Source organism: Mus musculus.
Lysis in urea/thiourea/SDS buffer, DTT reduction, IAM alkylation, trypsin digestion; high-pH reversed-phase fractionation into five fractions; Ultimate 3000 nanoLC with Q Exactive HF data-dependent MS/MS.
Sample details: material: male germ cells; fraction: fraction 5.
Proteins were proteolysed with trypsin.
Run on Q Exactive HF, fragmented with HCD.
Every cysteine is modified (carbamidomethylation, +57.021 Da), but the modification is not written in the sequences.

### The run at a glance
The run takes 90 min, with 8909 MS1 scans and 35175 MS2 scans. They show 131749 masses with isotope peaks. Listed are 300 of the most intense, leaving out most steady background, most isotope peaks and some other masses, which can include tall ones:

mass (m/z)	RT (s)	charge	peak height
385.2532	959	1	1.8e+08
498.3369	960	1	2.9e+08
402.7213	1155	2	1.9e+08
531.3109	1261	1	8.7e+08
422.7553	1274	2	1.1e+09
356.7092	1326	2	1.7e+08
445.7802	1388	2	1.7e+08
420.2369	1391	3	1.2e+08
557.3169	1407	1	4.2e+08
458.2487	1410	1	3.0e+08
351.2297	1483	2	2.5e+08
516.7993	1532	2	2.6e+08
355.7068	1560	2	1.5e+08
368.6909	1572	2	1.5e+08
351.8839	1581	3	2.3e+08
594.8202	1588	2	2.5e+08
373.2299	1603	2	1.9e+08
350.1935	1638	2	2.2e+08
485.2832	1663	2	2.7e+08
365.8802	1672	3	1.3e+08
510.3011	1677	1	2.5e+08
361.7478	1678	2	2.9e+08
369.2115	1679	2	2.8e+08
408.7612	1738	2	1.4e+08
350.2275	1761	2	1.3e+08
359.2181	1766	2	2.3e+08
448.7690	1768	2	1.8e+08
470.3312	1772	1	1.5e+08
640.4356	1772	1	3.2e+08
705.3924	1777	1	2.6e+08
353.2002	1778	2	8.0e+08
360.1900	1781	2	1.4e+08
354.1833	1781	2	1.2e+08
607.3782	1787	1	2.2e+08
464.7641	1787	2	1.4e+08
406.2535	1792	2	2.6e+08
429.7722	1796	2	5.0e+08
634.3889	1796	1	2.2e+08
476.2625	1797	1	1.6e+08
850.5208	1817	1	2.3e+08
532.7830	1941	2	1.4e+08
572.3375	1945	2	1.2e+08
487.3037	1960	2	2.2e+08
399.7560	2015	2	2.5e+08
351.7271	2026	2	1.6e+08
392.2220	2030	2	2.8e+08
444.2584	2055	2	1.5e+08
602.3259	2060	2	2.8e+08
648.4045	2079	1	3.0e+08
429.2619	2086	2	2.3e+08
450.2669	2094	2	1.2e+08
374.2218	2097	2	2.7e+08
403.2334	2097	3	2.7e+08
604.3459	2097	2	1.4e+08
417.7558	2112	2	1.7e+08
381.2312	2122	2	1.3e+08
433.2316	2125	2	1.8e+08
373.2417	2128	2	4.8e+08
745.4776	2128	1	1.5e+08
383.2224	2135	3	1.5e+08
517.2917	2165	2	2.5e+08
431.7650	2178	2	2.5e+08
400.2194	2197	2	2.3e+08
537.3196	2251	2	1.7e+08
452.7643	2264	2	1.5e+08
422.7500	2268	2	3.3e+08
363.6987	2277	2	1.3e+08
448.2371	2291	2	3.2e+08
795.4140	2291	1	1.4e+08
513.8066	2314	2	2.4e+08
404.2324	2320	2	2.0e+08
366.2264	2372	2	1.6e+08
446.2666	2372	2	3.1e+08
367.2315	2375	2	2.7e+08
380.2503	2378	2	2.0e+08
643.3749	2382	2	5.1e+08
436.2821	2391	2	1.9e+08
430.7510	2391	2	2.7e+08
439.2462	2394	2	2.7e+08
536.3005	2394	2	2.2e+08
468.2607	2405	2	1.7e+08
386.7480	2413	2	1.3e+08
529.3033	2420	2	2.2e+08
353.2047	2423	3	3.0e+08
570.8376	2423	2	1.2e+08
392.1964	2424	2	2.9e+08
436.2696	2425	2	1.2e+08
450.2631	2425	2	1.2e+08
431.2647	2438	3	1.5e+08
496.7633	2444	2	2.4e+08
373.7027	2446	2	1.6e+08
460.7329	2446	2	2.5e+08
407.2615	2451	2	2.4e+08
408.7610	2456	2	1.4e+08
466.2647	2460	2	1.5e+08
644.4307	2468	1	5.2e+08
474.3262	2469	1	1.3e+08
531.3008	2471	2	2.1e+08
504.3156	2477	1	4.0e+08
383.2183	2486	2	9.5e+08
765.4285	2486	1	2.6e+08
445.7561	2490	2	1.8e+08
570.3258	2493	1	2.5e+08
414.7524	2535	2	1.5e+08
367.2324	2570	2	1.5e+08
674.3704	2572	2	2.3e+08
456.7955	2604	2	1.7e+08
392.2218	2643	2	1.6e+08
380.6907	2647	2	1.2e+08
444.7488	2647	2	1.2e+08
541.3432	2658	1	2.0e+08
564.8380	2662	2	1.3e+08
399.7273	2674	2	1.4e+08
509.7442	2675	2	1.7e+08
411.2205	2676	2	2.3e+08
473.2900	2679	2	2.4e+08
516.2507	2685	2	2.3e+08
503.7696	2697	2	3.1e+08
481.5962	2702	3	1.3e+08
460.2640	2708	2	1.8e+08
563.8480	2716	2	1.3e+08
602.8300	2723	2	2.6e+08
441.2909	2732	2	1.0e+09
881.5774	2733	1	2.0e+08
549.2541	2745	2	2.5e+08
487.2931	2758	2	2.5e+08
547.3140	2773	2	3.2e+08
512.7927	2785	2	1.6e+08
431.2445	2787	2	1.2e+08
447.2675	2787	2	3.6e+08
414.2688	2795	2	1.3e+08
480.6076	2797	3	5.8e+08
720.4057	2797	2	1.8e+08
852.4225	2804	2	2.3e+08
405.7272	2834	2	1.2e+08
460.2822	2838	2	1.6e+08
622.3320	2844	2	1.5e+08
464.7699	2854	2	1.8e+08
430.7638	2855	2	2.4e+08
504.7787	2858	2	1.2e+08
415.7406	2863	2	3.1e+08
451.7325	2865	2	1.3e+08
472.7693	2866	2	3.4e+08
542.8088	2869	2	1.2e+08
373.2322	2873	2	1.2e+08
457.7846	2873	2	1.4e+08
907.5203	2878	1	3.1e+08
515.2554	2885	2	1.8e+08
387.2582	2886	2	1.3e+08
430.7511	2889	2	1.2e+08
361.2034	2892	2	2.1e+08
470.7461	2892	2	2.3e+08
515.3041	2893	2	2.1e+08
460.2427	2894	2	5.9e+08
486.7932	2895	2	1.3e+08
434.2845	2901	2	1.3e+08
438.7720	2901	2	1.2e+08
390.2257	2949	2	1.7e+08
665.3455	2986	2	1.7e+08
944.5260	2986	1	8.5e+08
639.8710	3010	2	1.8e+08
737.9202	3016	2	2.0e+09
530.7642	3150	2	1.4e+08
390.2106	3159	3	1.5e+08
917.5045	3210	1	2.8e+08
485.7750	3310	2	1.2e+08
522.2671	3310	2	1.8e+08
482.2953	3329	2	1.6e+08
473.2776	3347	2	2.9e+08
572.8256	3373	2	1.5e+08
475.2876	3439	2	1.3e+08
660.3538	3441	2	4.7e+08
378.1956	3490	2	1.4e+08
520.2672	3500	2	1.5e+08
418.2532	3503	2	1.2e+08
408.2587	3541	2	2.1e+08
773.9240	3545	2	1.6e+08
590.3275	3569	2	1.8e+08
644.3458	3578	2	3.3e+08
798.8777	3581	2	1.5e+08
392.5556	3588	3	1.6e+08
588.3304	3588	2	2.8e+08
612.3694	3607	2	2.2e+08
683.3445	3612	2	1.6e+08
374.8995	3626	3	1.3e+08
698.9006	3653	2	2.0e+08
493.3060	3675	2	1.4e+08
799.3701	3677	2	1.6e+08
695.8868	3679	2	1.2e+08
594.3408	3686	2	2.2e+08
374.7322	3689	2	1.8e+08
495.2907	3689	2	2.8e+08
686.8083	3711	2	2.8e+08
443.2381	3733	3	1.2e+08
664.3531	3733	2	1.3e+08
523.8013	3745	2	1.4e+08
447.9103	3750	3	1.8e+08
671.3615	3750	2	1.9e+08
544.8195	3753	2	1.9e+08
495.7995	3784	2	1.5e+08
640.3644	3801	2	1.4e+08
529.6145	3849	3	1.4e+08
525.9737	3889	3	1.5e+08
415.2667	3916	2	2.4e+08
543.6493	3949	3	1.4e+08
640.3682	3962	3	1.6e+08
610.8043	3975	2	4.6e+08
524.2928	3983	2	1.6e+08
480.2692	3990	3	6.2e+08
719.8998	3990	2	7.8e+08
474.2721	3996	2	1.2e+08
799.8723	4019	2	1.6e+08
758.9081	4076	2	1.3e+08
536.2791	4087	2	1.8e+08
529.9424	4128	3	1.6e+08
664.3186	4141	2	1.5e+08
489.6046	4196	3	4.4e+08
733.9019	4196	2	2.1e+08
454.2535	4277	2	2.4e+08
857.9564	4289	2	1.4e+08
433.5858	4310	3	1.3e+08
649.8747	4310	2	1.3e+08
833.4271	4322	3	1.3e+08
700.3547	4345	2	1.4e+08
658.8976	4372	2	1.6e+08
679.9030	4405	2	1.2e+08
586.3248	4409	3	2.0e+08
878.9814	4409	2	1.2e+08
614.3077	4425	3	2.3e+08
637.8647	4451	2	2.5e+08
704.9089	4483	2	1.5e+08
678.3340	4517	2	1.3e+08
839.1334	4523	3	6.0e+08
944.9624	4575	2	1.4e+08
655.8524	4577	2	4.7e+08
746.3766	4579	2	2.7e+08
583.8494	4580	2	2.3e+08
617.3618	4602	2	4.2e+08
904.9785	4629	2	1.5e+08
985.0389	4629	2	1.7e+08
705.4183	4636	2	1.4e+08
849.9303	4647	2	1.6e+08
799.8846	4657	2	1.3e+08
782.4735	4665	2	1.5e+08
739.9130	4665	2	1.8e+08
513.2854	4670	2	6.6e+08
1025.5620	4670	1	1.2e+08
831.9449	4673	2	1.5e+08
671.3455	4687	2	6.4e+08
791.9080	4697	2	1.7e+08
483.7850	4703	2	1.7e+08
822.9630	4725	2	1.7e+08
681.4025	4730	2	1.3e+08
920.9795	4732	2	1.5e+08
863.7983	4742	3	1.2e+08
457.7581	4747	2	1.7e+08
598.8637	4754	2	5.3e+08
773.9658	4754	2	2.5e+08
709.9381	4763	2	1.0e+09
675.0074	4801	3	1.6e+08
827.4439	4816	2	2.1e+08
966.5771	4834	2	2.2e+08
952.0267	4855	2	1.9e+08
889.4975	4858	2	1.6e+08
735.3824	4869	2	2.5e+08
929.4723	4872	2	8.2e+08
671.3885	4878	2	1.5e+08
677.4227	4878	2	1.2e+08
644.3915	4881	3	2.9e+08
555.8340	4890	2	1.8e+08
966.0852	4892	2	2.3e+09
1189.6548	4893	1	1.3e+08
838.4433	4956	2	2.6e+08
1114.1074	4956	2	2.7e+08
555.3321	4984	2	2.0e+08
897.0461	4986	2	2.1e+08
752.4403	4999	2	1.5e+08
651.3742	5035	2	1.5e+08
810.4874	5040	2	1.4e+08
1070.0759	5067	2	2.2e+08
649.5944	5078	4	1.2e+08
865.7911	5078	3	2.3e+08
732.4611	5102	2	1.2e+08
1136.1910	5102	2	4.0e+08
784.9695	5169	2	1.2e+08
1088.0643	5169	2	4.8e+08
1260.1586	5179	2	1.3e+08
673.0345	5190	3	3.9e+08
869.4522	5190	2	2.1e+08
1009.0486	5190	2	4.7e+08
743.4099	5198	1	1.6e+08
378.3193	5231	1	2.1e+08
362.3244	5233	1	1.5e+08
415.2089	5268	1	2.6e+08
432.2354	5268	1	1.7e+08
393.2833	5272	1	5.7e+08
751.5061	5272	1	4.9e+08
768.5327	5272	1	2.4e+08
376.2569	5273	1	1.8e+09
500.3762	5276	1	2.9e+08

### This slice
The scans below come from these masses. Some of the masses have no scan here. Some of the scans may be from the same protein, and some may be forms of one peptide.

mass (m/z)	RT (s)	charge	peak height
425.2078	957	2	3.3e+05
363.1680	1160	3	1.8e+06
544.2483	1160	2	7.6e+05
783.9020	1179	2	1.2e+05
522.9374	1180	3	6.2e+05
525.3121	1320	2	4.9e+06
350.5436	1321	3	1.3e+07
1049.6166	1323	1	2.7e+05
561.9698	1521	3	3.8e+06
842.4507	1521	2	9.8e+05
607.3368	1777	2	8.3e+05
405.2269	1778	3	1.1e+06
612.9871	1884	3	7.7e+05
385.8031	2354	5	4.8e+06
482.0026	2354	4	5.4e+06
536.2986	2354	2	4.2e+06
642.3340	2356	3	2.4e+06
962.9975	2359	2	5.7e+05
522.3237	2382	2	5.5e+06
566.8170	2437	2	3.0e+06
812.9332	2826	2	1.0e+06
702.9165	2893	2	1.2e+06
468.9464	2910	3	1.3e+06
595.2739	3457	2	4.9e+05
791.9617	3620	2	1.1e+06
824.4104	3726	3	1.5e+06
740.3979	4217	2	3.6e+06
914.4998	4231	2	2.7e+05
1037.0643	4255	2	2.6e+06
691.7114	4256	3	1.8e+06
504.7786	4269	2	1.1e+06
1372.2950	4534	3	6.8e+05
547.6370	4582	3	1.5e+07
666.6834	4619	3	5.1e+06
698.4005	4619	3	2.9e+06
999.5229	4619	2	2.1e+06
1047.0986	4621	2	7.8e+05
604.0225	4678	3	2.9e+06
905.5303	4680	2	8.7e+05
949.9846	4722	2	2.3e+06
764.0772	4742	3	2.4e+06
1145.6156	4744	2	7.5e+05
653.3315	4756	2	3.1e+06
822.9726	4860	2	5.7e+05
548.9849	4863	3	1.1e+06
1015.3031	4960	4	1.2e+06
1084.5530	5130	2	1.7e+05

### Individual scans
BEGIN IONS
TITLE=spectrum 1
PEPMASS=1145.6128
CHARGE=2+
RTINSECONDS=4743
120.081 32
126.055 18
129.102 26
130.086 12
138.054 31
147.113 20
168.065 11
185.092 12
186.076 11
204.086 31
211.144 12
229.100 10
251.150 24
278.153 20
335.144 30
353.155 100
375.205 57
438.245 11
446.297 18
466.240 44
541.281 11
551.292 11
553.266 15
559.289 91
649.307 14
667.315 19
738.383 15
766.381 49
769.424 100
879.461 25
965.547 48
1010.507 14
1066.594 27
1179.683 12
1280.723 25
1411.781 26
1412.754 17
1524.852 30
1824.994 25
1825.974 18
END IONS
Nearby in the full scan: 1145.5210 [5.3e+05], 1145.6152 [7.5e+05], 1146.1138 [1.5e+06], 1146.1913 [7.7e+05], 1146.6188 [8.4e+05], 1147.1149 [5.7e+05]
Ions assigned: 147.113 y1; 278.153 y2; 375.205 y3; 559.289 y5; 769.424 y7; 965.547 y9; 1066.594 y10; 1179.683 y11; 1280.723 y12; 1524.852 y14; 1824.994 y17; 353.155 b3; 466.240 b4; 553.266 b5; 667.315 b6; 766.381 b7; 879.461 b8; 1010.507 b9; 129.102 y1-H2O; 130.086 y1-NH3; 541.281 y5-H2O; 335.144 b3-H2O; 649.307 b6-H2O; 438.245 a4; 738.383 a7; 185.092 int. PS; 211.144 int. PL; 229.100 int. PM; 251.150 int. HL
Possible identities:
#1 SQHLSNVLMTLTPVPLPSPMK: 99%
Protein: Glucocorticoid modulatory element-binding protein 2 (Gmeb2, P58929)

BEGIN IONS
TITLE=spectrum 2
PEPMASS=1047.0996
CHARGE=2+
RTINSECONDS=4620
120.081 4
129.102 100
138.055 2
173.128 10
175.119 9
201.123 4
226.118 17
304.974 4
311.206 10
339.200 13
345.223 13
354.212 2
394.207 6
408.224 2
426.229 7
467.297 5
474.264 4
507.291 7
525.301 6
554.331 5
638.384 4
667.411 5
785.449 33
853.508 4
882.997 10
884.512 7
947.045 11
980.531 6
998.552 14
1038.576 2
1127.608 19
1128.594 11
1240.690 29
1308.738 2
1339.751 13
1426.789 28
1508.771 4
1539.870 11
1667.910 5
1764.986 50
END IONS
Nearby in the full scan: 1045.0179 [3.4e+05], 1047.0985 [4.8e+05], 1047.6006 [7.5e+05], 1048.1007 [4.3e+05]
Ions assigned: 175.119 y1; 345.223 y3; 474.264 y4; 785.449 y7; 884.512 y8; 998.552 y9; 1127.608 y10; 1240.690 y11; 1339.751 y12; 1426.789 y13; 1539.870 y14; 1667.910 y16; 1764.986 y17; 882.997 y17++; 947.045 y18++; 201.123 b2; 554.331 b6; 667.411 b7; 853.508 b9; 1308.738 b13; 311.206 b3-H2O; 173.128 a2; 1038.576 parent-NH3++; 226.118 int. PGA; 339.200 int. PGAL; 354.212 int. KPGA; 525.301 int. PGALSV
Possible identities:
#1 SLKPGALSVIENVPTIEGLR: 99%
Protein: STAM-binding protein (Stambp, Q9CQ26)

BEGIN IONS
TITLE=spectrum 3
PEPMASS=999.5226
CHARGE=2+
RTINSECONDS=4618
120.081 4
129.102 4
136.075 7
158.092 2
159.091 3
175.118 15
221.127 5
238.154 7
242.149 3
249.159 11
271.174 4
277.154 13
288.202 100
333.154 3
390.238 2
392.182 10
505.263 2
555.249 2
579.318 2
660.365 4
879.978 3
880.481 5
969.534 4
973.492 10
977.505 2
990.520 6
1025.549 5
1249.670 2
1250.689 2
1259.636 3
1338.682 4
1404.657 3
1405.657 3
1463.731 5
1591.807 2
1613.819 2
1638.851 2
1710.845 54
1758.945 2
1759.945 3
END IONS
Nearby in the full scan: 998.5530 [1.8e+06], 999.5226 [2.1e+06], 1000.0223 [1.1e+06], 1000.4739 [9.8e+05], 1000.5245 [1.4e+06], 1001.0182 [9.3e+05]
Ions assigned: 175.118 y1; 288.202 y2; 660.365 y6; 973.492 y9; 277.154 b2; 390.238 b3; 1025.549 b8; 1338.682 b11; 1710.845 b15; 158.092 y1-NH3; 271.174 y2-NH3; 1259.636 y11-NH3; 1463.731 y13-NH3; 249.159 a2; 990.520 parent-H2O++; 242.149 int. LQ; 333.154 int. QGF; 120.081 imm F; 136.075 imm Y
Possible identities:
#1 YILQGFFRPSETVGDLR: 90%
Protein: Tether containing UBX domain for GLUT4 (Aspscr1, Q8VBT9)

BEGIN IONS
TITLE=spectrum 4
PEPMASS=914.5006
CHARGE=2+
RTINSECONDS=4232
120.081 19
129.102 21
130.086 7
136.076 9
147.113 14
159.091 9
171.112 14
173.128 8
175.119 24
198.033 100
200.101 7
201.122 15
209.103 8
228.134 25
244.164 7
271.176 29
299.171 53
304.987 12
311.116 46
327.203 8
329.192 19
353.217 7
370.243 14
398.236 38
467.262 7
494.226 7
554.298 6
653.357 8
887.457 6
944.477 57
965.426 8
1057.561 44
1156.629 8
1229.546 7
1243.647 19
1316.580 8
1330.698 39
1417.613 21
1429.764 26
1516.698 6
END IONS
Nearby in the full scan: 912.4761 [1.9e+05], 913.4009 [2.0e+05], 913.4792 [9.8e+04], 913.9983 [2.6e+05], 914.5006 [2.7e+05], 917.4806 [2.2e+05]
Ions assigned: 175.119 y1; 329.192 y3; 887.457 y9; 944.477 y10; 1057.561 y11; 1156.629 y12; 1330.698 y14; 1429.764 y15; 171.112 b2; 228.134 b3; 299.171 b4; 398.236 b5; 653.357 b8-H2O; 271.176 a4; 370.243 a5; 173.128 int. SI-CO; 200.101 int. AGA; 201.122 int. SI; 327.203 int. GAVV
Possible identities:
#1 VAGAVVSSVLGATSIGEGPR isolated at M+1: 99%
Protein: Ral guanine nucleotide dissociation stimulator-like 2 (Rgl2, Q61193)

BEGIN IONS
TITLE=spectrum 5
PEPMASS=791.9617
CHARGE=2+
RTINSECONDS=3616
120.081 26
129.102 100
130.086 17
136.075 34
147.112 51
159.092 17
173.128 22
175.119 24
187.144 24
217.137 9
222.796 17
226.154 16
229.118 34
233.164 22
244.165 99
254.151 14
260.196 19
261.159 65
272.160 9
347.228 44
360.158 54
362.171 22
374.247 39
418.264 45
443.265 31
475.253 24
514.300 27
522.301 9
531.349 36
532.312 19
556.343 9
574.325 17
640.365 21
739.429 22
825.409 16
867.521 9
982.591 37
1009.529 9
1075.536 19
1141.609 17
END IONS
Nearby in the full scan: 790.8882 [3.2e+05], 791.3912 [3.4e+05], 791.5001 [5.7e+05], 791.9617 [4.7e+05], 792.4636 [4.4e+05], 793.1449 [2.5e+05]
Ions assigned: 147.112 y1; 244.165 y2; 982.591 y10; 229.118 b2; 360.158 b3; 129.102 y1-H2O; 130.086 y1-NH3; 226.154 y2-H2O; 867.521 y9-H2O
Possible identities:
#1 LDMIKPALTSAVVPK: 99%
Protein: Death-inducer obliterator 1 (Dido1, Q8C9B9)

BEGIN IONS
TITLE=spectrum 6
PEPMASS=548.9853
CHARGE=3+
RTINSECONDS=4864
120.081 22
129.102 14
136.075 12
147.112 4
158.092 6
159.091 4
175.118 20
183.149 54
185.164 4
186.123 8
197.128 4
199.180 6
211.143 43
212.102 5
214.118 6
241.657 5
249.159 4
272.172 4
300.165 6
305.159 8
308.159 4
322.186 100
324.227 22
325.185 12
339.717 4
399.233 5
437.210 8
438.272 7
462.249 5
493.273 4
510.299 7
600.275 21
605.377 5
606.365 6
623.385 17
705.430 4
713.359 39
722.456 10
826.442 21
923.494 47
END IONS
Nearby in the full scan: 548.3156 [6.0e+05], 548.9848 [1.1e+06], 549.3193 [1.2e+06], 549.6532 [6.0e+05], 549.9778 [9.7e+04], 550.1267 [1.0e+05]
Ions assigned: 175.118 y1; 322.186 y2; 437.210 y3; 600.275 y4; 713.359 y5; 826.442 y6; 923.494 y7; 462.249 y7++; 186.123 b2; 300.165 b3; 510.299 b5; 623.385 b6; 722.456 b7; 158.092 y1-NH3; 305.159 y2-NH3; 493.273 b5-NH3; 605.377 b6-H2O; 705.430 b7-NH3; 272.172 a3; 183.149 int. PL-CO; 197.128 int. VP; 211.143 int. PL; 212.102 int. NP; 324.227 int. PLL; 325.185 int. NPL; 438.272 int. NPLL; 120.081 imm F; 136.075 imm Y
Possible identities:
#1 GKNPLLVPLLYDFR: 99%
Protein: Histone-lysine N-methyltransferase SETDB1 (Setdb1, O88974)

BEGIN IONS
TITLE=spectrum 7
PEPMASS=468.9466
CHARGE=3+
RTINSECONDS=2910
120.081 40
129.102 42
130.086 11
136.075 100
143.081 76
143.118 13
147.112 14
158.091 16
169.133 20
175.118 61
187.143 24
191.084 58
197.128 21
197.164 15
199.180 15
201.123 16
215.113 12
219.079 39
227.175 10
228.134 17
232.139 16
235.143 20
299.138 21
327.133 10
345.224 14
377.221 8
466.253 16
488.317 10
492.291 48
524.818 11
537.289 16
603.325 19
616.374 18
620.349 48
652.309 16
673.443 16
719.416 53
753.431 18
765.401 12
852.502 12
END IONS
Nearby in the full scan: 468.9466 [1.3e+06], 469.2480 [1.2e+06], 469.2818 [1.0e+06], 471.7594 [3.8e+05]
Ions assigned: 175.118 y1; 488.317 y4; 616.374 y5; 753.431 y6; 377.221 y6++; 852.502 y7; 524.818 y9++; 158.091 y1-NH3
Possible identities:
#1 KDIPVVHQLLSR: 99%
Protein: Glycylpeptide N-tetradecanoyltransferase 1 (Nmt1, O70310)
Apparently also in the isolation window: YYVTIIDAPGHR [z=3] - 327.133 b2; 466.253 y4; 537.289 y5; 652.309 y6; 765.401 y7

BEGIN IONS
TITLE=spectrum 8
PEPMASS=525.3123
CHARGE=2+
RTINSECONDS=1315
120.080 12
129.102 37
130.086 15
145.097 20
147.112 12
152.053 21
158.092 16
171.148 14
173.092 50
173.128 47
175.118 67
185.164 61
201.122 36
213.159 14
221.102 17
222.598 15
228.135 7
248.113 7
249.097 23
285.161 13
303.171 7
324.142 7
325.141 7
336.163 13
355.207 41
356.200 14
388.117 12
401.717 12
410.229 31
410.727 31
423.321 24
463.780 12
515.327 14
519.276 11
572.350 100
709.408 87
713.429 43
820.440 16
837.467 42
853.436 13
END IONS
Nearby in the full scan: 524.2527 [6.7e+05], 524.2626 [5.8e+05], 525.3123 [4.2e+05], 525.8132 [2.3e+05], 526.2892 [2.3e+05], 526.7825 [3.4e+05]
Ions assigned: 175.118 y1; 515.327 y4; 572.350 y5; 709.408 y6; 355.207 y6++; 837.467 y7; 213.159 b2; 158.092 y1-NH3; 820.440 y7-NH3; 410.727 y7-NH3++; 185.164 a2; 228.135 int. VQ
Possible identities:
#1 LVQHGLQVR: 99%
Protein: Histone-lysine N-methyltransferase SETDB1 (Setdb1, O88974)

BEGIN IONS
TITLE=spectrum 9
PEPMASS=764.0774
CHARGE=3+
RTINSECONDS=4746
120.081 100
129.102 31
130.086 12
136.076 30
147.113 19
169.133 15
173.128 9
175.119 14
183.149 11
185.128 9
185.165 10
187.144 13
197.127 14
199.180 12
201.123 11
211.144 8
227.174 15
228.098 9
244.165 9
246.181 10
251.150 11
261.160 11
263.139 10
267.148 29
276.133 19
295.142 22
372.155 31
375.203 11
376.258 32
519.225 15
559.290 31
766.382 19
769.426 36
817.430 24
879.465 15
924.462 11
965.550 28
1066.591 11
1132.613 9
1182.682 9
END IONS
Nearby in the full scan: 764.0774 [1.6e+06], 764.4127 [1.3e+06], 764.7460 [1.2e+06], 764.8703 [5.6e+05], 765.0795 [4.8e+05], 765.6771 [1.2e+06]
Same neutral mass as scan 1, in a different charge state and at about the same time. Recurring here: scan 1's b7, b8, y1, y3, y5, y7, y9 and y10.
Ions assigned: 147.113 y1; 375.203 y3; 559.290 y5; 769.426 y7; 965.550 y9; 1066.591 y10; 766.382 b7; 879.465 b8; 129.102 y1-H2O; 130.086 y1-NH3
Possible identities:
#1 SQHLSNVLMTLTPVPLPSPMK: 90%
Protein: Glucocorticoid modulatory element-binding protein 2 (Gmeb2, P58929)

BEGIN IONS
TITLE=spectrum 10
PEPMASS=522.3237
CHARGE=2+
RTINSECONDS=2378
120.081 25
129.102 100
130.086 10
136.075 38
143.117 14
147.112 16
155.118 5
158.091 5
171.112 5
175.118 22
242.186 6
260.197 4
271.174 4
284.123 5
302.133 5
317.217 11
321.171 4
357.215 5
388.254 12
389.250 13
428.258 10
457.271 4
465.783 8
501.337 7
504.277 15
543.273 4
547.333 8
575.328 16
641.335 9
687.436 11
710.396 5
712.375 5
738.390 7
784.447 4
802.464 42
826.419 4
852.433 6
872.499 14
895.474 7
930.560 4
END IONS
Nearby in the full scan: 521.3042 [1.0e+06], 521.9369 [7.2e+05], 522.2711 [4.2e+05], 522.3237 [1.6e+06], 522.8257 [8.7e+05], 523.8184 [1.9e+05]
Ions assigned: 147.112 y1; 260.197 y2; 317.217 y3; 388.254 y4; 501.337 y5; 687.436 y7; 802.464 y8; 930.560 y9; 465.783 y9++; 242.186 b2; 357.215 b3; 784.447 b8; 129.102 y1-H2O; 130.086 y1-NH3; 457.271 y9-NH3++; 284.123 int. DSV-H2O; 302.133 int. DSV
Possible identities:
#1 LKDSVLAGLK: 99%
Protein: eEF1A lysine and N-terminal methyltransferase (Mettl13, Q91YR5)
Apparently also in the isolation window: RLSAFYNAHDLTR [z=3] - 175.118 y1; 389.250 y3; 428.258 b4; 504.277 y4; 575.328 b5; 641.335 y5; 712.375 y6; 738.390 b6; 852.433 b7

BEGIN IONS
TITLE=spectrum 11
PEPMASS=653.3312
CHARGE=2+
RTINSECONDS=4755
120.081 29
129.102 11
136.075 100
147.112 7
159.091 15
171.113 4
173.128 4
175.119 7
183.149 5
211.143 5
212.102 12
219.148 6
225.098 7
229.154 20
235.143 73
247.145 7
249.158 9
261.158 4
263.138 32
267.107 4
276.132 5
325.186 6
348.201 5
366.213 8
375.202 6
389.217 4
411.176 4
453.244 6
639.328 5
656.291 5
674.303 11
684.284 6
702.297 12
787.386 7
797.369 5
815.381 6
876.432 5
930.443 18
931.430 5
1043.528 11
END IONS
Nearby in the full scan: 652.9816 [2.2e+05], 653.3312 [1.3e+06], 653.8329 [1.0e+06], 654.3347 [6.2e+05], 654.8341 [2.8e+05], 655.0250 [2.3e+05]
Ions assigned: 229.154 y2; 366.213 y3; 453.244 y4; 639.328 y5; 930.443 y8; 1043.528 y9; 263.138 b2; 211.143 y2-H2O; 348.201 y3-H2O; 235.143 a2; 171.113 int. IG; 225.098 int. SH; 411.176 int. WSH; 120.081 imm F; 136.075 imm Y; 159.091 imm W
Possible identities:
#1 VYIGSFWSHPL: 99%
Protein: EH domain-containing protein 1 (Ehd1, Q9WVK4) (or a close relative)

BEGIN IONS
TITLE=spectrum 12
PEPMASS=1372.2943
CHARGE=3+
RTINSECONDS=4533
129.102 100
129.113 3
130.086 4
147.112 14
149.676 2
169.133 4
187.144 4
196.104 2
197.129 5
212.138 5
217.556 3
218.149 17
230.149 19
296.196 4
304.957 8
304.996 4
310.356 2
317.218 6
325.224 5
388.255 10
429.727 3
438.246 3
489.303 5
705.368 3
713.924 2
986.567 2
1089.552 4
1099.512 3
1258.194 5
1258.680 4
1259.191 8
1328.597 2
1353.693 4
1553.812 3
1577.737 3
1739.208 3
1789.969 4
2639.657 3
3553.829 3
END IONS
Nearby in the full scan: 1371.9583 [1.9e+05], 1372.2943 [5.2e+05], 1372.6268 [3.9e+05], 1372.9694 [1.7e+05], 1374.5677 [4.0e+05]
Ions assigned: 147.112 y1; 218.149 y2; 317.218 y3; 230.149 b2; 129.102 y1-H2O; 130.086 y1-NH3; 212.138 b2-H2O
Possible identities:
#1 KTGVGYPQ[+0.9840]LSAVMECADAAHGLKGHIISDGGCSCPGDVAK: 30%
#2 KTGVGYPQLSAVMECADAAHGLKGHIISDGGCSCPGDVAK isolated at M+1: 25%
The extra dalton could be deamidation or an isotope peak.
Protein: GMP reductase 2 (Gmpr2, Q99L27), if the peptide is right

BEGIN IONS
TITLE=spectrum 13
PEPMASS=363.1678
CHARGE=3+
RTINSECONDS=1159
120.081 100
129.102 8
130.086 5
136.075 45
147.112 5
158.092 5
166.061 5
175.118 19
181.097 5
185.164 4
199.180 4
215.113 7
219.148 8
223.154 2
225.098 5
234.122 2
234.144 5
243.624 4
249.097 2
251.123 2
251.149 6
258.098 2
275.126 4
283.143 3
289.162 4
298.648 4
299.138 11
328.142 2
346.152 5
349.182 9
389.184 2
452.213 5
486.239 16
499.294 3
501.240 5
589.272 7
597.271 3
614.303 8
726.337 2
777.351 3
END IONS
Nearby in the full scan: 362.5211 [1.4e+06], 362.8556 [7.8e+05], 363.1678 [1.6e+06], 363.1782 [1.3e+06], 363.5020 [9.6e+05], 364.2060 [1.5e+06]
Ions assigned: 175.118 y1; 349.182 y3; 486.239 y4; 243.624 y4++; 614.303 y5; 389.184 y6++; 158.092 y1-NH3; 597.271 y5-NH3; 298.648 y5-H2O++; 299.138 y5-NH3++; 283.143 a2; 225.098 int. HS; 120.081 imm F; 136.075 imm Y
Possible identities:
#1 FYYQHSSR: 99%
Protein: Bis(5'-adenosyl)-triphosphatase enpp4 (Enpp4, Q8BTJ4)

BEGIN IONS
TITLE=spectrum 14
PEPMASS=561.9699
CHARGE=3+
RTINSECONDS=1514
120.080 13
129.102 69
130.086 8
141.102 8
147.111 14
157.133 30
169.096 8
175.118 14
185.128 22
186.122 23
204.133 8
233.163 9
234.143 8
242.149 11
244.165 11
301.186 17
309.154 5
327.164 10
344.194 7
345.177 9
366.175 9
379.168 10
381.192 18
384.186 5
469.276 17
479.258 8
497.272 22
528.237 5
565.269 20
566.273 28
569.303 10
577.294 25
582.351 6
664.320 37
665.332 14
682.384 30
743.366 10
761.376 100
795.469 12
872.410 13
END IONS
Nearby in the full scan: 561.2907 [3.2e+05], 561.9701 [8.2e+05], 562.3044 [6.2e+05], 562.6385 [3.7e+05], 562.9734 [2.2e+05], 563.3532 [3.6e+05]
Ions assigned: 147.111 y1; 234.143 y2; 577.294 y6; 664.320 y7; 761.376 y8; 381.192 y8++; 186.122 b2; 569.303 b7; 682.384 b8; 795.469 b9; 129.102 y1-H2O; 130.086 y1-NH3; 344.194 y3-H2O; 345.177 y3-NH3; 743.366 y8-H2O; 872.410 y9-NH3; 169.096 b2-NH3; 242.149 int. LQ; 327.164 int. PAGT; 384.186 int. PAGTG; 497.272 int. PAGTGL; 528.237 int. PSGGTQ
Possible identities:
#1 GKPAGTGLLQPSGGTQSK: 99%
Protein: Replication protein A 70 kDa DNA-binding subunit (Rpa1, Q8VEE4)

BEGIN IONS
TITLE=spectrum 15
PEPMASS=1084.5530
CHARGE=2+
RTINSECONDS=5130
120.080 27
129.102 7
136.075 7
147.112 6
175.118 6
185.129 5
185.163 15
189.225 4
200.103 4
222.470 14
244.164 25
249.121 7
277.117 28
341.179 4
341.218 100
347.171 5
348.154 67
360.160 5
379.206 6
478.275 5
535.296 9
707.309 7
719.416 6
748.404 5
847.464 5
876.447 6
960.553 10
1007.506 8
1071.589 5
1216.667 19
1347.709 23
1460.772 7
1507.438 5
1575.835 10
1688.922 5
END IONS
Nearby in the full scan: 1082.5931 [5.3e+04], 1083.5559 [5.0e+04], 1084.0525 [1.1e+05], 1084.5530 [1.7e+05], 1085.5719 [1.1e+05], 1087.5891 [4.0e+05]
Ions assigned: no ion series assigned
Possible identities: unassigned

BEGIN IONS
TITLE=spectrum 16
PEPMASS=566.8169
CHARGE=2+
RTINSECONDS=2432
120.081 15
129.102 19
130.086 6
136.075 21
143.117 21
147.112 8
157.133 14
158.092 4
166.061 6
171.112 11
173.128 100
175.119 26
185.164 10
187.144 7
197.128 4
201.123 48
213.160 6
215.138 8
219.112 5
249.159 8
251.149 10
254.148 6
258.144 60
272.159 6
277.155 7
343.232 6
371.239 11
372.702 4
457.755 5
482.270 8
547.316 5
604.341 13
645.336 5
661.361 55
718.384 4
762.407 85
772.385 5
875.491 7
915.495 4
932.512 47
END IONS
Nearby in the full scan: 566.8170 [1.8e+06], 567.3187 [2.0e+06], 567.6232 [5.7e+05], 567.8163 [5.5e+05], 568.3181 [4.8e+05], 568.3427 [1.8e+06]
Ions assigned: 175.119 y1; 547.316 y5; 604.341 y6; 661.361 y7; 762.407 y8; 875.491 y9; 932.512 y10; 201.123 b2; 258.144 b3; 158.092 y1-NH3; 371.239 y3-H2O; 372.702 y8-H2O++; 915.495 y10-NH3; 457.755 y10-H2O++; 173.128 a2; 143.117 int. LG-CO; 171.112 int. LG; 187.144 int. LT-CO; 197.128 int. LT-H2O; 215.138 int. LT; 254.148 int. GLT-H2O; 272.159 int. GLT
Possible identities:
#1 SLGLTGGSATIR: 99%
Protein: Tether containing UBX domain for GLUT4 (Aspscr1, Q8VBT9)

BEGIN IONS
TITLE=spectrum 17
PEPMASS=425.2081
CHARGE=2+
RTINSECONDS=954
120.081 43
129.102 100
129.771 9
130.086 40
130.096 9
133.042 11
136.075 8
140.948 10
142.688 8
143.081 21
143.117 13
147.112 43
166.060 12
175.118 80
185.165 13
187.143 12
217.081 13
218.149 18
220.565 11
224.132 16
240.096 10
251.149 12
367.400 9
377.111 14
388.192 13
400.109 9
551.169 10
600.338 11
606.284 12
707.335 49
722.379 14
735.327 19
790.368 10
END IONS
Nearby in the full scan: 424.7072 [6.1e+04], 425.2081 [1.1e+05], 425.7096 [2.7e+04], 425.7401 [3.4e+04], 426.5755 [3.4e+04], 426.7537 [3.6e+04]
Ions assigned: no ion series assigned
Possible identities: no confident match

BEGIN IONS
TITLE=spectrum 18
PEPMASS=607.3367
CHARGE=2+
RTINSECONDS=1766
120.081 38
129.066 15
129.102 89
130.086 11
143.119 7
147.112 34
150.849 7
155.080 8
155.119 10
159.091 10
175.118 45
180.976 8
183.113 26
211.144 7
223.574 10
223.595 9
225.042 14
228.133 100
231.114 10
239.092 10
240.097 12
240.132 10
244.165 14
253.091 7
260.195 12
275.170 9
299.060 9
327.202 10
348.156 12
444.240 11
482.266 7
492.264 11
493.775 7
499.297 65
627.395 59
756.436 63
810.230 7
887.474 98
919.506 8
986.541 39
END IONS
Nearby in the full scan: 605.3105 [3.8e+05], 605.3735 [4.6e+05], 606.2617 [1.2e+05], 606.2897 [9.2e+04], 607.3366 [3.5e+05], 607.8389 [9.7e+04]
Ions assigned: 175.118 y1; 499.297 y4; 627.395 y5; 756.436 y6; 887.474 y7; 444.240 y7++; 986.541 y8; 493.775 y8++; 129.066 b2; 228.133 b3; 327.202 b4; 482.266 y4-NH3; 231.114 int. VM
Possible identities:
#1 GAVVMEKPNIR: 99%
Protein: Vacuolar protein sorting-associated protein 4A (Vps4a, Q8VEJ9)

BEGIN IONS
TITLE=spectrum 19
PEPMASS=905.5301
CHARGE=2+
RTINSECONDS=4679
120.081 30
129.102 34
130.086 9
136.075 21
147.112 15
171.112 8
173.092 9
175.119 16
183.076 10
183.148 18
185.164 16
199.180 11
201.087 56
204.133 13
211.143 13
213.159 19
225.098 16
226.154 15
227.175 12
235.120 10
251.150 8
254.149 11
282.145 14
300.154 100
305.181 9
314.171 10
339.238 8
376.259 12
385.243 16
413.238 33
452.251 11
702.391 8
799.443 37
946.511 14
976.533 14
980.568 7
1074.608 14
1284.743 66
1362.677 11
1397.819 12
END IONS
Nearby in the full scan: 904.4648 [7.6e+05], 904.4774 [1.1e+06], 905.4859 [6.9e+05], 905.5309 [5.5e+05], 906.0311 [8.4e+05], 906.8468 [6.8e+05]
Ions assigned: 147.112 y1; 204.133 y2; 305.181 y3; 452.251 y4; 702.391 y6; 799.443 y7; 946.511 y8; 1074.608 y9; 1284.743 y11; 1397.819 y12; 201.087 b2; 300.154 b3; 413.238 b4; 129.102 y1-H2O; 130.086 y1-NH3; 183.076 b2-H2O; 282.145 b3-H2O; 173.092 a2; 385.243 a4; 171.112 int. AV; 183.148 int. LP-CO; 185.164 int. VI-CO; 199.180 int. IL-CO; 211.143 int. LP; 213.159 int. VI; 227.175 int. IL; 235.120 int. PH; 251.150 int. HL; 339.238 int. PIK; 120.081 imm F
Possible identities:
#1 EAVILPIKFPHLFTGK: 99%
Protein: Vacuolar protein sorting-associated protein 4A (Vps4a, Q8VEJ9) (or a close relative)

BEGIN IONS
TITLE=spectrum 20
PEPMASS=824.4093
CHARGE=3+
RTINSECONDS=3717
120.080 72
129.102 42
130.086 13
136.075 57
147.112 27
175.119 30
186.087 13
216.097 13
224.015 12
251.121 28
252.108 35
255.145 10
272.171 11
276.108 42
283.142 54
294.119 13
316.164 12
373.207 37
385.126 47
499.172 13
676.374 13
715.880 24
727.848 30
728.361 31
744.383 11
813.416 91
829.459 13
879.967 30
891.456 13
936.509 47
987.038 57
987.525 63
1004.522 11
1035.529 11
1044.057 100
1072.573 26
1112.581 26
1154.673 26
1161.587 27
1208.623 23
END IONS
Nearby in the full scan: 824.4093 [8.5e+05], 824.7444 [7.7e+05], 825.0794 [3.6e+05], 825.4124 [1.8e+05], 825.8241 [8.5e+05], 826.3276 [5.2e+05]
Ions assigned: 175.119 y1; 272.171 y2; 676.374 y6; 1072.573 y10; 715.880 y13++; 879.967 y16++; 936.509 y17++; 987.038 y18++; 1044.057 y19++; 1112.581 y20++; 385.126 b3; 499.172 b4; 255.145 y2-NH3; 1035.529 y19-NH3++; 216.097 int. NT; 252.108 int. HN; 136.075 imm Y
Possible identities:
#1 SCHNTLTNIAMRPGLEGYALPR: 99%
Protein: DNA replication licensing factor MCM5 (Mcm5, P49718)

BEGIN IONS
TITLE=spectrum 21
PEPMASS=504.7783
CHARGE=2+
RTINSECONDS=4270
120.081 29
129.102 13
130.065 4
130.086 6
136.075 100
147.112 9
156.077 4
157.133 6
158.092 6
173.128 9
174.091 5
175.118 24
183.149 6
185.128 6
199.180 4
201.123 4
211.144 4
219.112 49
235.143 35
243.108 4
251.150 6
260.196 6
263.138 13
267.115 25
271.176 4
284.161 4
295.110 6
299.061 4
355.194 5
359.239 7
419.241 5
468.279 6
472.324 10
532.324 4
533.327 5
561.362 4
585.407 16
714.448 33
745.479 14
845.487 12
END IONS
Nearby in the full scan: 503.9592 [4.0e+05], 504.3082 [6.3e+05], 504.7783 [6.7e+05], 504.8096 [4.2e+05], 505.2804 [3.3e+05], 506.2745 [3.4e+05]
Ions assigned: 175.118 y1; 359.239 y3; 472.324 y4; 585.407 y5; 714.448 y6; 845.487 y7; 295.110 b2; 158.092 y1-NH3; 271.176 y2-NH3; 267.115 a2; 157.133 int. LA-CO; 185.128 int. LA; 136.075 imm Y
Possible identities:
#1 YMELLALR: 99%
Protein: Myotubularin (Mtm1, Q9Z2C5)

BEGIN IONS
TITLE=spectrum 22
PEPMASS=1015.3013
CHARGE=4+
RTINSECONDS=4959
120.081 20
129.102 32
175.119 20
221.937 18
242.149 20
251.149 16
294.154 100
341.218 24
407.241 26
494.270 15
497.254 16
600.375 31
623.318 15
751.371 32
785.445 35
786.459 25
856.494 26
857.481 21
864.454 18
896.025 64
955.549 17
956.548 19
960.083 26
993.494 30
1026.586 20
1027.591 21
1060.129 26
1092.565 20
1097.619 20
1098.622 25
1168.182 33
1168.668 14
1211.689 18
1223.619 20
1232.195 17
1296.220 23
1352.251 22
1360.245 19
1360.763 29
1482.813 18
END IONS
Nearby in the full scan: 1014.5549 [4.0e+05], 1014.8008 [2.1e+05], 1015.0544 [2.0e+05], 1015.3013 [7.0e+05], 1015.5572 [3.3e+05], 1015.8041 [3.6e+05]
Ions assigned: 175.119 y1; 896.025 y16++; 960.083 y17++; 1060.129 y19++; 1232.195 y22++; 1296.220 y23++; 1360.763 y24++; 1482.813 y26++; 294.154 b3; 407.241 b4; 494.270 b5; 623.318 b6; 751.371 b8; 864.454 b9; 993.494 b10; 497.254 b10++; 1092.565 b11; 1223.619 b12; 1352.251 y24-NH3++; 129.102 a2; 242.149 int. LQ; 251.149 int. HL; 341.218 int. LQV
Possible identities:
#1 VGHLSEGAIEVMIQ[+0.9840]QENTSIKPILQVINIRPISTGNR isolated at M+2: 35%
#2 VGHLSEGAIEVMIQQEN[+0.9840]TSIKPILQVINIRPISTGNR isolated at M+2: 30%
#3 VGHLSEGAIEVMIQQ[+0.9840]ENTSIKPILQVINIRPISTGNR isolated at M+2: 15%
#4 VGHLSEGAIEVMIQQENTSIKPILQVINIRPISTGNR isolated at M+3: 10%
The extra dalton could be deamidation or an isotope peak.
Protein: Replication protein A 70 kDa DNA-binding subunit (Rpa1, Q8VEE4)

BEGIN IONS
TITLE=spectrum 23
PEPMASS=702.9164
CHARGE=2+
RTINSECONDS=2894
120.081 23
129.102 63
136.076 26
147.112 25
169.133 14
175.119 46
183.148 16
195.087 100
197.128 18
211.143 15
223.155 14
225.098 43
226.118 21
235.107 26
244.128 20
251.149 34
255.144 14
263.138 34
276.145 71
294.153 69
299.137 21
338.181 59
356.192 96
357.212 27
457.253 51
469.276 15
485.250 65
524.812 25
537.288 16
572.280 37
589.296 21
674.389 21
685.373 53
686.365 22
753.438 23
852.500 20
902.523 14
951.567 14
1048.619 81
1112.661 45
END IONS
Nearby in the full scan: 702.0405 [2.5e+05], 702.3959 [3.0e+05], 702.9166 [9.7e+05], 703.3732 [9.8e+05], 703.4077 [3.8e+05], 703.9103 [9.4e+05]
The same neutral mass as scan 7, in a different charge state and at about the same time. The peaks in common include that scan's y1, y6, y7 and y9++.
Ions assigned: 175.119 y1; 753.438 y6; 852.500 y7; 951.567 y8; 1048.619 y9; 524.812 y9++; 244.128 b2; 357.212 b3; 226.118 b2-H2O
Possible identities:
#1 KDIPVVHQLLSR: 99%
Protein: Glycylpeptide N-tetradecanoyltransferase 1 (Nmt1, O70310)

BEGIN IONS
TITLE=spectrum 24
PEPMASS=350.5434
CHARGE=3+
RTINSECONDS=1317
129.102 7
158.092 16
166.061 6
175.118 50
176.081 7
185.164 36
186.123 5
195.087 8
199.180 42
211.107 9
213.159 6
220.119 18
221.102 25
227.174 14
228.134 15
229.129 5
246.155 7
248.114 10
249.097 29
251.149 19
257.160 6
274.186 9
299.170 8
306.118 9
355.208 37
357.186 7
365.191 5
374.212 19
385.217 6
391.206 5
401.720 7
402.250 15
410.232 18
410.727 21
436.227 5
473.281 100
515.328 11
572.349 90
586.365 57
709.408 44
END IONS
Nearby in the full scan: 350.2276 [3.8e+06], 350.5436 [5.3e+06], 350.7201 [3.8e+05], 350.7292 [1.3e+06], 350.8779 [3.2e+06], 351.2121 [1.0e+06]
Same neutral mass as scan 8, in a different charge state and at about the same time. Recurring here: scan 8's b2, y1, y4, y5, y6 and y6++.
Ions assigned: 175.118 y1; 274.186 y2; 515.328 y4; 572.349 y5; 709.408 y6; 355.208 y6++; 213.159 b2; 158.092 y1-NH3; 257.160 y2-NH3; 385.217 y3-NH3; 410.727 y7-NH3++; 185.164 a2; 195.087 int. HG; 228.134 int. VQ; 299.170 int. GLQ; 365.191 int. VQH; 436.227 int. QHGL
Possible identities:
#1 LVQHGLQVR: 99%
Protein: Histone-lysine N-methyltransferase SETDB1 (Setdb1, O88974)

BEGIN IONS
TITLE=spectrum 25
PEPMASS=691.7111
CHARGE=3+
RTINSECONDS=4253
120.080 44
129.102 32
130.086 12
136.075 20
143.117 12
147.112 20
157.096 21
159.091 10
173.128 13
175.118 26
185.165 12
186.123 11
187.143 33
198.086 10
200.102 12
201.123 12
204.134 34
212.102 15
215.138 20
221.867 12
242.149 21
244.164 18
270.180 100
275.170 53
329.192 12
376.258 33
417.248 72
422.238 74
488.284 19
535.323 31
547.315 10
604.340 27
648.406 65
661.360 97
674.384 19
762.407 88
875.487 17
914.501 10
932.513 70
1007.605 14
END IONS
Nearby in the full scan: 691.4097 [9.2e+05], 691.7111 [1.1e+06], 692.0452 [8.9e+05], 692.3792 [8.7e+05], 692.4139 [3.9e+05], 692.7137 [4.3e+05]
Against scan 16, this peptide measures about 940.49 Da heavier. Shared peaks include that scan's y1, y5, y6, y7, y8, y9 and y10.
Ions assigned: 175.118 y1; 547.315 y5; 604.340 y6; 661.360 y7; 762.407 y8; 875.487 y9; 932.513 y10; 186.123 y3-H2O++; 914.501 y10-H2O
Possible identities:
#1 AALQNTTLQSLGLTGGSATIR: 90%
Protein: Tether containing UBX domain for GLUT4 (Aspscr1, Q8VBT9)

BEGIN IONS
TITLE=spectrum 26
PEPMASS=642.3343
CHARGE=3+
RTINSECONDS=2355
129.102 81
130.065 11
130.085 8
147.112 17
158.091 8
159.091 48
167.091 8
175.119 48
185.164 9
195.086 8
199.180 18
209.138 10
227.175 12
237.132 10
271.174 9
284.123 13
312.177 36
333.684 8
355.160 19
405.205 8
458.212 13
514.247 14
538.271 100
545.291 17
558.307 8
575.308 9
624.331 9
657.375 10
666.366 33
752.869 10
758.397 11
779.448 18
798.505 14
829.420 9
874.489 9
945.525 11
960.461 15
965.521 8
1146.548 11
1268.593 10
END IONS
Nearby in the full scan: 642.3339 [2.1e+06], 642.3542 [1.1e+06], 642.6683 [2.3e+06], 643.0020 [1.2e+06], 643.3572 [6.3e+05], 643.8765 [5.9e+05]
Ions assigned: 175.119 y1; 312.177 y2; 538.271 y4; 666.366 y5; 333.684 y5++; 779.448 y6; 965.521 y7; 1268.593 y10; 752.869 y12++; 227.175 b2; 558.307 b5; 657.375 b6; 829.420 b8; 960.461 b9; 1146.548 b10; 158.091 y1-NH3; 199.180 a2; 167.091 int. GH-CO; 195.086 int. GH; 209.138 int. HV-CO; 237.132 int. HV; 159.091 imm W
Possible identities:
#1 LLGHHVN[+0.9840]GMWLKPEHR: 90%
Protein: Aldehyde dehydrogenase family 16 member A1 (Aldh16a1, Q571I9)

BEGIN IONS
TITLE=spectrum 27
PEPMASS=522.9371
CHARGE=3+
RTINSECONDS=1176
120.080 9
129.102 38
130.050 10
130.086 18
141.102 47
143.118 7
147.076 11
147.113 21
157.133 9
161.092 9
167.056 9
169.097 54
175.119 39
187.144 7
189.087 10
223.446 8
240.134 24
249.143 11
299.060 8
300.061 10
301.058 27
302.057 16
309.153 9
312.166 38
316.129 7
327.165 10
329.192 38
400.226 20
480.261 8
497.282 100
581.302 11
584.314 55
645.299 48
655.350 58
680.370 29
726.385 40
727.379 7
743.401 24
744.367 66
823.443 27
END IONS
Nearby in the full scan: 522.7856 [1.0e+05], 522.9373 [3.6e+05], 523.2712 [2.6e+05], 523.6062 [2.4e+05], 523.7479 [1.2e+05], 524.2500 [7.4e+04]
Ions assigned: 175.119 y1; 329.192 y3; 400.226 y4; 497.282 y5; 249.143 y5++; 584.314 y6; 655.350 y7; 726.385 y8; 823.443 y9; 645.299 b6; 744.367 b7; 312.166 y3-NH3; 480.261 y5-NH3; 581.302 b6-CH4SO; 680.370 b7-CH4SO; 141.102 int. PA-CO; 169.097 int. PA; 240.134 int. PAA; 327.165 int. PAAS
Possible identities:
#1 KPM[+15.9949]SANVPAASPAPGR: 99%
Protein: Death-inducer obliterator 1 (Dido1, Q8C9B9)

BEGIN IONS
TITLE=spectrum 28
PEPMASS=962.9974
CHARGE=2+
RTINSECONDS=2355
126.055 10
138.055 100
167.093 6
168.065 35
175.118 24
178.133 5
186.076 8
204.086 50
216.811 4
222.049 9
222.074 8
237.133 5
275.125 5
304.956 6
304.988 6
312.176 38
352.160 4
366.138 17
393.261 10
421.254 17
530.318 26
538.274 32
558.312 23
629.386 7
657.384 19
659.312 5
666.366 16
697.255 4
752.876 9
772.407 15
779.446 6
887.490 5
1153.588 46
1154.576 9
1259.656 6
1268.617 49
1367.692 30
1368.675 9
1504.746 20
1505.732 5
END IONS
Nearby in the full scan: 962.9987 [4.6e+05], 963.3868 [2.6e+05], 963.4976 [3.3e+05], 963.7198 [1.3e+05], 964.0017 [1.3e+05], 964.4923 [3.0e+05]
The same neutral mass as scan 26, at another charge and at about the same time. Shared peaks include that scan's b6, y1, y2, y4, y5, y6, y10 and y12++.
Ions assigned: 175.118 y1; 312.176 y2; 538.274 y4; 666.366 y5; 779.446 y6; 1153.588 y9; 1268.617 y10; 1367.692 y11; 1504.746 y12; 752.876 y12++; 421.254 b4; 558.312 b5; 657.384 b6; 772.407 b7; 393.261 a4; 530.318 a5; 629.386 a6; 237.133 int. HV; 275.125 int. HH; 352.160 int. HVN[+0.9840]
Possible identities:
#1 LLGHHVN[+0.9840]GMWLKPEHR: 99%
Protein: Aldehyde dehydrogenase family 16 member A1 (Aldh16a1, Q571I9)

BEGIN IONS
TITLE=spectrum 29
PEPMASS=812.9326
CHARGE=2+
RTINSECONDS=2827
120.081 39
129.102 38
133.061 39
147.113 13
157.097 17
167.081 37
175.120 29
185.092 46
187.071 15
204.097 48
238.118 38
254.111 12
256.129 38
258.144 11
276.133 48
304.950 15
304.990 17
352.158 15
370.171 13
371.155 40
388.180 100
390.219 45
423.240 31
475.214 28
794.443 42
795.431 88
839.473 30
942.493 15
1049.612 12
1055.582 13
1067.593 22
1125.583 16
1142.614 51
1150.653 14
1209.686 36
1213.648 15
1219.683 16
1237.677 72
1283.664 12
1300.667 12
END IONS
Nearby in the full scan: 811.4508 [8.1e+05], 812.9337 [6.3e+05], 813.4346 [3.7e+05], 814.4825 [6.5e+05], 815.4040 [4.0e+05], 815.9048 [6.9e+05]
Ions assigned: 133.061 y1; 204.097 y2; 388.180 y4; 475.214 y5; 942.493 y9; 1055.582 y10; 1142.614 y11; 1213.648 y12; 1300.667 y13; 839.473 b9; 1049.612 b11; 1150.653 b12; 1237.677 b13; 187.071 y2-NH3; 370.171 y4-H2O; 371.155 y4-NH3; 1125.583 y11-NH3; 1283.664 y13-NH3; 1219.683 b13-H2O; 1209.686 a13; 157.097 int. PS-CO; 167.081 int. PS-H2O; 185.092 int. PS; 238.118 int. PSA-H2O; 256.129 int. PSA
Possible identities:
#1 LGGPSASLRPLTSPSAN: 99%
Protein: Tether containing UBX domain for GLUT4 (Aspscr1, Q8VBT9)

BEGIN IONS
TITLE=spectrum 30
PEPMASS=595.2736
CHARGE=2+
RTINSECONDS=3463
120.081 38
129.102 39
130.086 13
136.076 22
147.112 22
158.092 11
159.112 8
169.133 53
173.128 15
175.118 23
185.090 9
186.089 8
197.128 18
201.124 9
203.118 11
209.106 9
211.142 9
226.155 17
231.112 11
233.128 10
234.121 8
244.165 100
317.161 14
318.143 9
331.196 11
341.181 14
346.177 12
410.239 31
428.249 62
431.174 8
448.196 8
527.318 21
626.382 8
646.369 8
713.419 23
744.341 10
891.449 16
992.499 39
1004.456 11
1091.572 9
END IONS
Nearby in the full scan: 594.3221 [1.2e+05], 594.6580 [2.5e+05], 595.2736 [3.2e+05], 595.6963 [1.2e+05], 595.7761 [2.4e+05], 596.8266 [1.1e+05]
Ions assigned: 175.118 y1; 744.341 y5; 1004.456 y7; 186.089 b2; 158.092 a2; 120.081 imm F; 136.076 imm Y
Possible identities:
#1 NAPYQYMFR: 90%
Protein: Inositol 1,4,5-trisphosphate-gated calcium channel ITPR3 (Itpr3, P70227)

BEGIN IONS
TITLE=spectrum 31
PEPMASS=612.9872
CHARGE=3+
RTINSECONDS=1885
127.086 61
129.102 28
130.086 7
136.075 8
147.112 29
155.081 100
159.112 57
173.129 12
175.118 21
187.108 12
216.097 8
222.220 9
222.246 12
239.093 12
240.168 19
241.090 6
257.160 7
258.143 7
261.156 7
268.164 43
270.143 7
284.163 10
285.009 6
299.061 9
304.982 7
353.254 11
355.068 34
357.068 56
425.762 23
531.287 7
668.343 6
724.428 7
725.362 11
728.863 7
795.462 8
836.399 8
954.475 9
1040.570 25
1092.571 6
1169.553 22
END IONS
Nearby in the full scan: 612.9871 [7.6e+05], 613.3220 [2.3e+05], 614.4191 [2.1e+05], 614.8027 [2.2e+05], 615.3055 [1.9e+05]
Ions assigned: 147.112 y1; 531.287 y5; 668.343 y6; 725.362 y7; 954.475 y9; 1169.553 y11; 728.863 y14++; 155.081 b2; 268.164 b3; 129.102 y1-H2O; 130.086 y1-NH3; 257.160 y2-H2O; 258.143 y2-NH3; 836.399 y8-NH3; 127.086 a2; 240.168 a3; 159.112 int. VS-CO; 187.108 int. VS; 216.097 int. SQ
Possible identities:
#1 GPLLSTVSQTQGHNAAQK: 99%
Protein: Kinesin-like protein (Kifc5b, E9PUA5)

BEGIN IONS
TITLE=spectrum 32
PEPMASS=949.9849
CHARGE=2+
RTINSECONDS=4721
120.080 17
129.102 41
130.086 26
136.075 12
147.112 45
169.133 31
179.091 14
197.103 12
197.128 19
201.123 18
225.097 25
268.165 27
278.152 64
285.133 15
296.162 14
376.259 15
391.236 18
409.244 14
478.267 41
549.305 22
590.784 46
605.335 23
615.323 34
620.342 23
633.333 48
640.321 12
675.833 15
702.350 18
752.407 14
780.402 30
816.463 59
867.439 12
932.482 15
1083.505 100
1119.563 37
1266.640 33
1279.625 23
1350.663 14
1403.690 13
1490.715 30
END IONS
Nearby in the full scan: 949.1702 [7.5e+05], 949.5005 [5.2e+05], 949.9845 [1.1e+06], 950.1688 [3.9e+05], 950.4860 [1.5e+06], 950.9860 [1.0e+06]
Ions assigned: 147.112 y1; 278.152 y2; 391.236 y3; 478.267 y4; 549.305 y5; 620.342 y6; 816.463 y8; 1119.563 y11; 1266.640 y12; 1403.690 y13; 702.350 y13++; 1490.715 y14; 296.162 b3; 409.244 b4; 633.333 b6; 780.402 b7; 867.439 b8; 1083.505 b10; 590.784 b11++; 1279.625 b12; 640.321 b12++; 1350.663 b13; 675.833 b13++; 129.102 y1-H2O; 130.086 y1-NH3; 615.323 b6-H2O; 268.165 a3; 605.335 a6; 752.407 a7; 169.133 int. PV-CO; 197.103 int. SH-CO; 197.128 int. PV; 201.123 int. LS; 225.097 int. SH; 285.133 int. HF; 120.080 imm F
Possible identities:
#1 [-17.0265]-QAILSHFSTDPVAASIMK: 99%
Protein: UBX domain-containing protein 6 (Ubxn6, Q99PL6)

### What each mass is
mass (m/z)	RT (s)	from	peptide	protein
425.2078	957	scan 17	unknown	-
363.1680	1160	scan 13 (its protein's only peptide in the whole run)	FYYQHSSR	Enpp4 (rests on one peptide)
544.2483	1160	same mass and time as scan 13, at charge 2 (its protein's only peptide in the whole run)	FYYQHSSR	Enpp4 (rests on one peptide)
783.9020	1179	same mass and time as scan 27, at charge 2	KPM[+15.9949]SANVPAASPAPGR	Dido1
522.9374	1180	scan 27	KPM[+15.9949]SANVPAASPAPGR	Dido1
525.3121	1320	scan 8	LVQHGLQVR	Setdb1
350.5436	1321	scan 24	LVQHGLQVR	Setdb1
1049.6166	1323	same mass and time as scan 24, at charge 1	LVQHGLQVR	Setdb1
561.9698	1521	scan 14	GKPAGTGLLQPSGGTQSK	Rpa1
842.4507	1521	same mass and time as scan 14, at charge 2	GKPAGTGLLQPSGGTQSK	Rpa1
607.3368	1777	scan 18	GAVVMEKPNIR	Vps4a
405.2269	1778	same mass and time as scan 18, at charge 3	GAVVMEKPNIR	Vps4a
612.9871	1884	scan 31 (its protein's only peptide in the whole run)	GPLLSTVSQTQGHNAAQK	Kifc5b (rests on one peptide)
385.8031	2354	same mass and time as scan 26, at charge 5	LLGHHVN[+0.9840]GMWLKPEHR	Aldh16a1
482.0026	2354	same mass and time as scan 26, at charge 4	LLGHHVN[+0.9840]GMWLKPEHR	Aldh16a1
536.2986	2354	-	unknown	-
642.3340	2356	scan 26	LLGHHVN[+0.9840]GMWLKPEHR	Aldh16a1
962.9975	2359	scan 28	LLGHHVN[+0.9840]GMWLKPEHR	Aldh16a1
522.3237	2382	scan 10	LKDSVLAGLK	Mettl13
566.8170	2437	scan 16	SLGLTGGSATIR	Aspscr1
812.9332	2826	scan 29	LGGPSASLRPLTSPSAN	Aspscr1
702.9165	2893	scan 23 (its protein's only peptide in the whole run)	KDIPVVHQLLSR	Nmt1 (rests on one peptide)
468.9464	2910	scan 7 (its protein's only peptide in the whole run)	KDIPVVHQLLSR	Nmt1 (rests on one peptide)
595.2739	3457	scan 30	NAPYQYMFR	Itpr3
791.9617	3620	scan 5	LDMIKPALTSAVVPK	Dido1
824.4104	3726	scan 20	SCHNTLTNIAMRPGLEGYALPR	Mcm5
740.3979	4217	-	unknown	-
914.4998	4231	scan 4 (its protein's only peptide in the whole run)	VAGAVVSSVLGATSIGEGPR isolated at M+1	Rgl2 (rests on one peptide)
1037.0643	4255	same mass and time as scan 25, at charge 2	AALQNTTLQSLGLTGGSATIR	Aspscr1
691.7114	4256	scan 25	AALQNTTLQSLGLTGGSATIR	Aspscr1
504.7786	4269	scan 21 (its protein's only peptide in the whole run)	YMELLALR	Mtm1 (rests on one peptide)
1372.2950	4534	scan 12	KTGVGYPQ[+0.9840]LSAVMECADAAHGLKGHIISDGGCSCPGDVAK (only a guess)	Gmpr2, if the peptide is right
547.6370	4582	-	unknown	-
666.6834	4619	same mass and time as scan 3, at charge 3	YILQGFFRPSETVGDLR	Aspscr1
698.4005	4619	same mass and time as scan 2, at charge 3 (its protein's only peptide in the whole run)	SLKPGALSVIENVPTIEGLR	Stambp (rests on one peptide)
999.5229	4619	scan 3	YILQGFFRPSETVGDLR	Aspscr1
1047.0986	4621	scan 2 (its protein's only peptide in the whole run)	SLKPGALSVIENVPTIEGLR	Stambp (rests on one peptide)
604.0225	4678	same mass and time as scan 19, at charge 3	EAVILPIKFPHLFTGK	Vps4a (or a close relative)
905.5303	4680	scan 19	EAVILPIKFPHLFTGK	Vps4a (or a close relative)
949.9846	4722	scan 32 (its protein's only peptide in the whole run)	[-17.0265]-QAILSHFSTDPVAASIMK	Ubxn6 (rests on one peptide)
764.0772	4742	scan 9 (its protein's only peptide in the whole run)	SQHLSNVLMTLTPVPLPSPMK	Gmeb2 (rests on one peptide)
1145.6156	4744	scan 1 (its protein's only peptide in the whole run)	SQHLSNVLMTLTPVPLPSPMK	Gmeb2 (rests on one peptide)
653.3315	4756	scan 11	VYIGSFWSHPL	Ehd1 (or a close relative)
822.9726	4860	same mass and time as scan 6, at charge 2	GKNPLLVPLLYDFR	Setdb1
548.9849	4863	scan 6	GKNPLLVPLLYDFR	Setdb1
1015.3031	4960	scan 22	VGHLSEGAIEVMIQ[+0.9840]QENTSIKPILQVINIRPISTGNR isolated at M+2 (uncertain)	Rpa1
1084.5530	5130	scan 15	unknown	-

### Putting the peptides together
- Scans 3, 16, 25 and 29: 4 peptides of Tether containing UBX domain for GLUT4 (Aspscr1, Q8VBT9). These scans cover residues 149-169, 267-283 and 397-413 of its 550 residues.
- Scans 5 and 27: 2 peptides of Death-inducer obliterator 1 (Dido1, Q8C9B9). These scans cover residues 637-652 and 993-1007 of its 2256 residues.
- Scans 6, 8 and 24: 2 peptides of Histone-lysine N-methyltransferase SETDB1 (Setdb1, O88974). These scans cover residues 613-626 and 813-821 of its 1307 residues.
- Scans 14 and 22: 2 peptides of Replication protein A 70 kDa DNA-binding subunit (Rpa1, Q8VEE4). These scans cover residues 2-38 and 175-192 of its 623 residues.
- Scans 18 and 19: 2 peptides of Vacuolar protein sorting-associated protein 4A (Vps4a, Q8VEJ9). These scans cover residues 115-125 and 141-156 of its 437 residues. 1 of the peptides could also come from a close relative.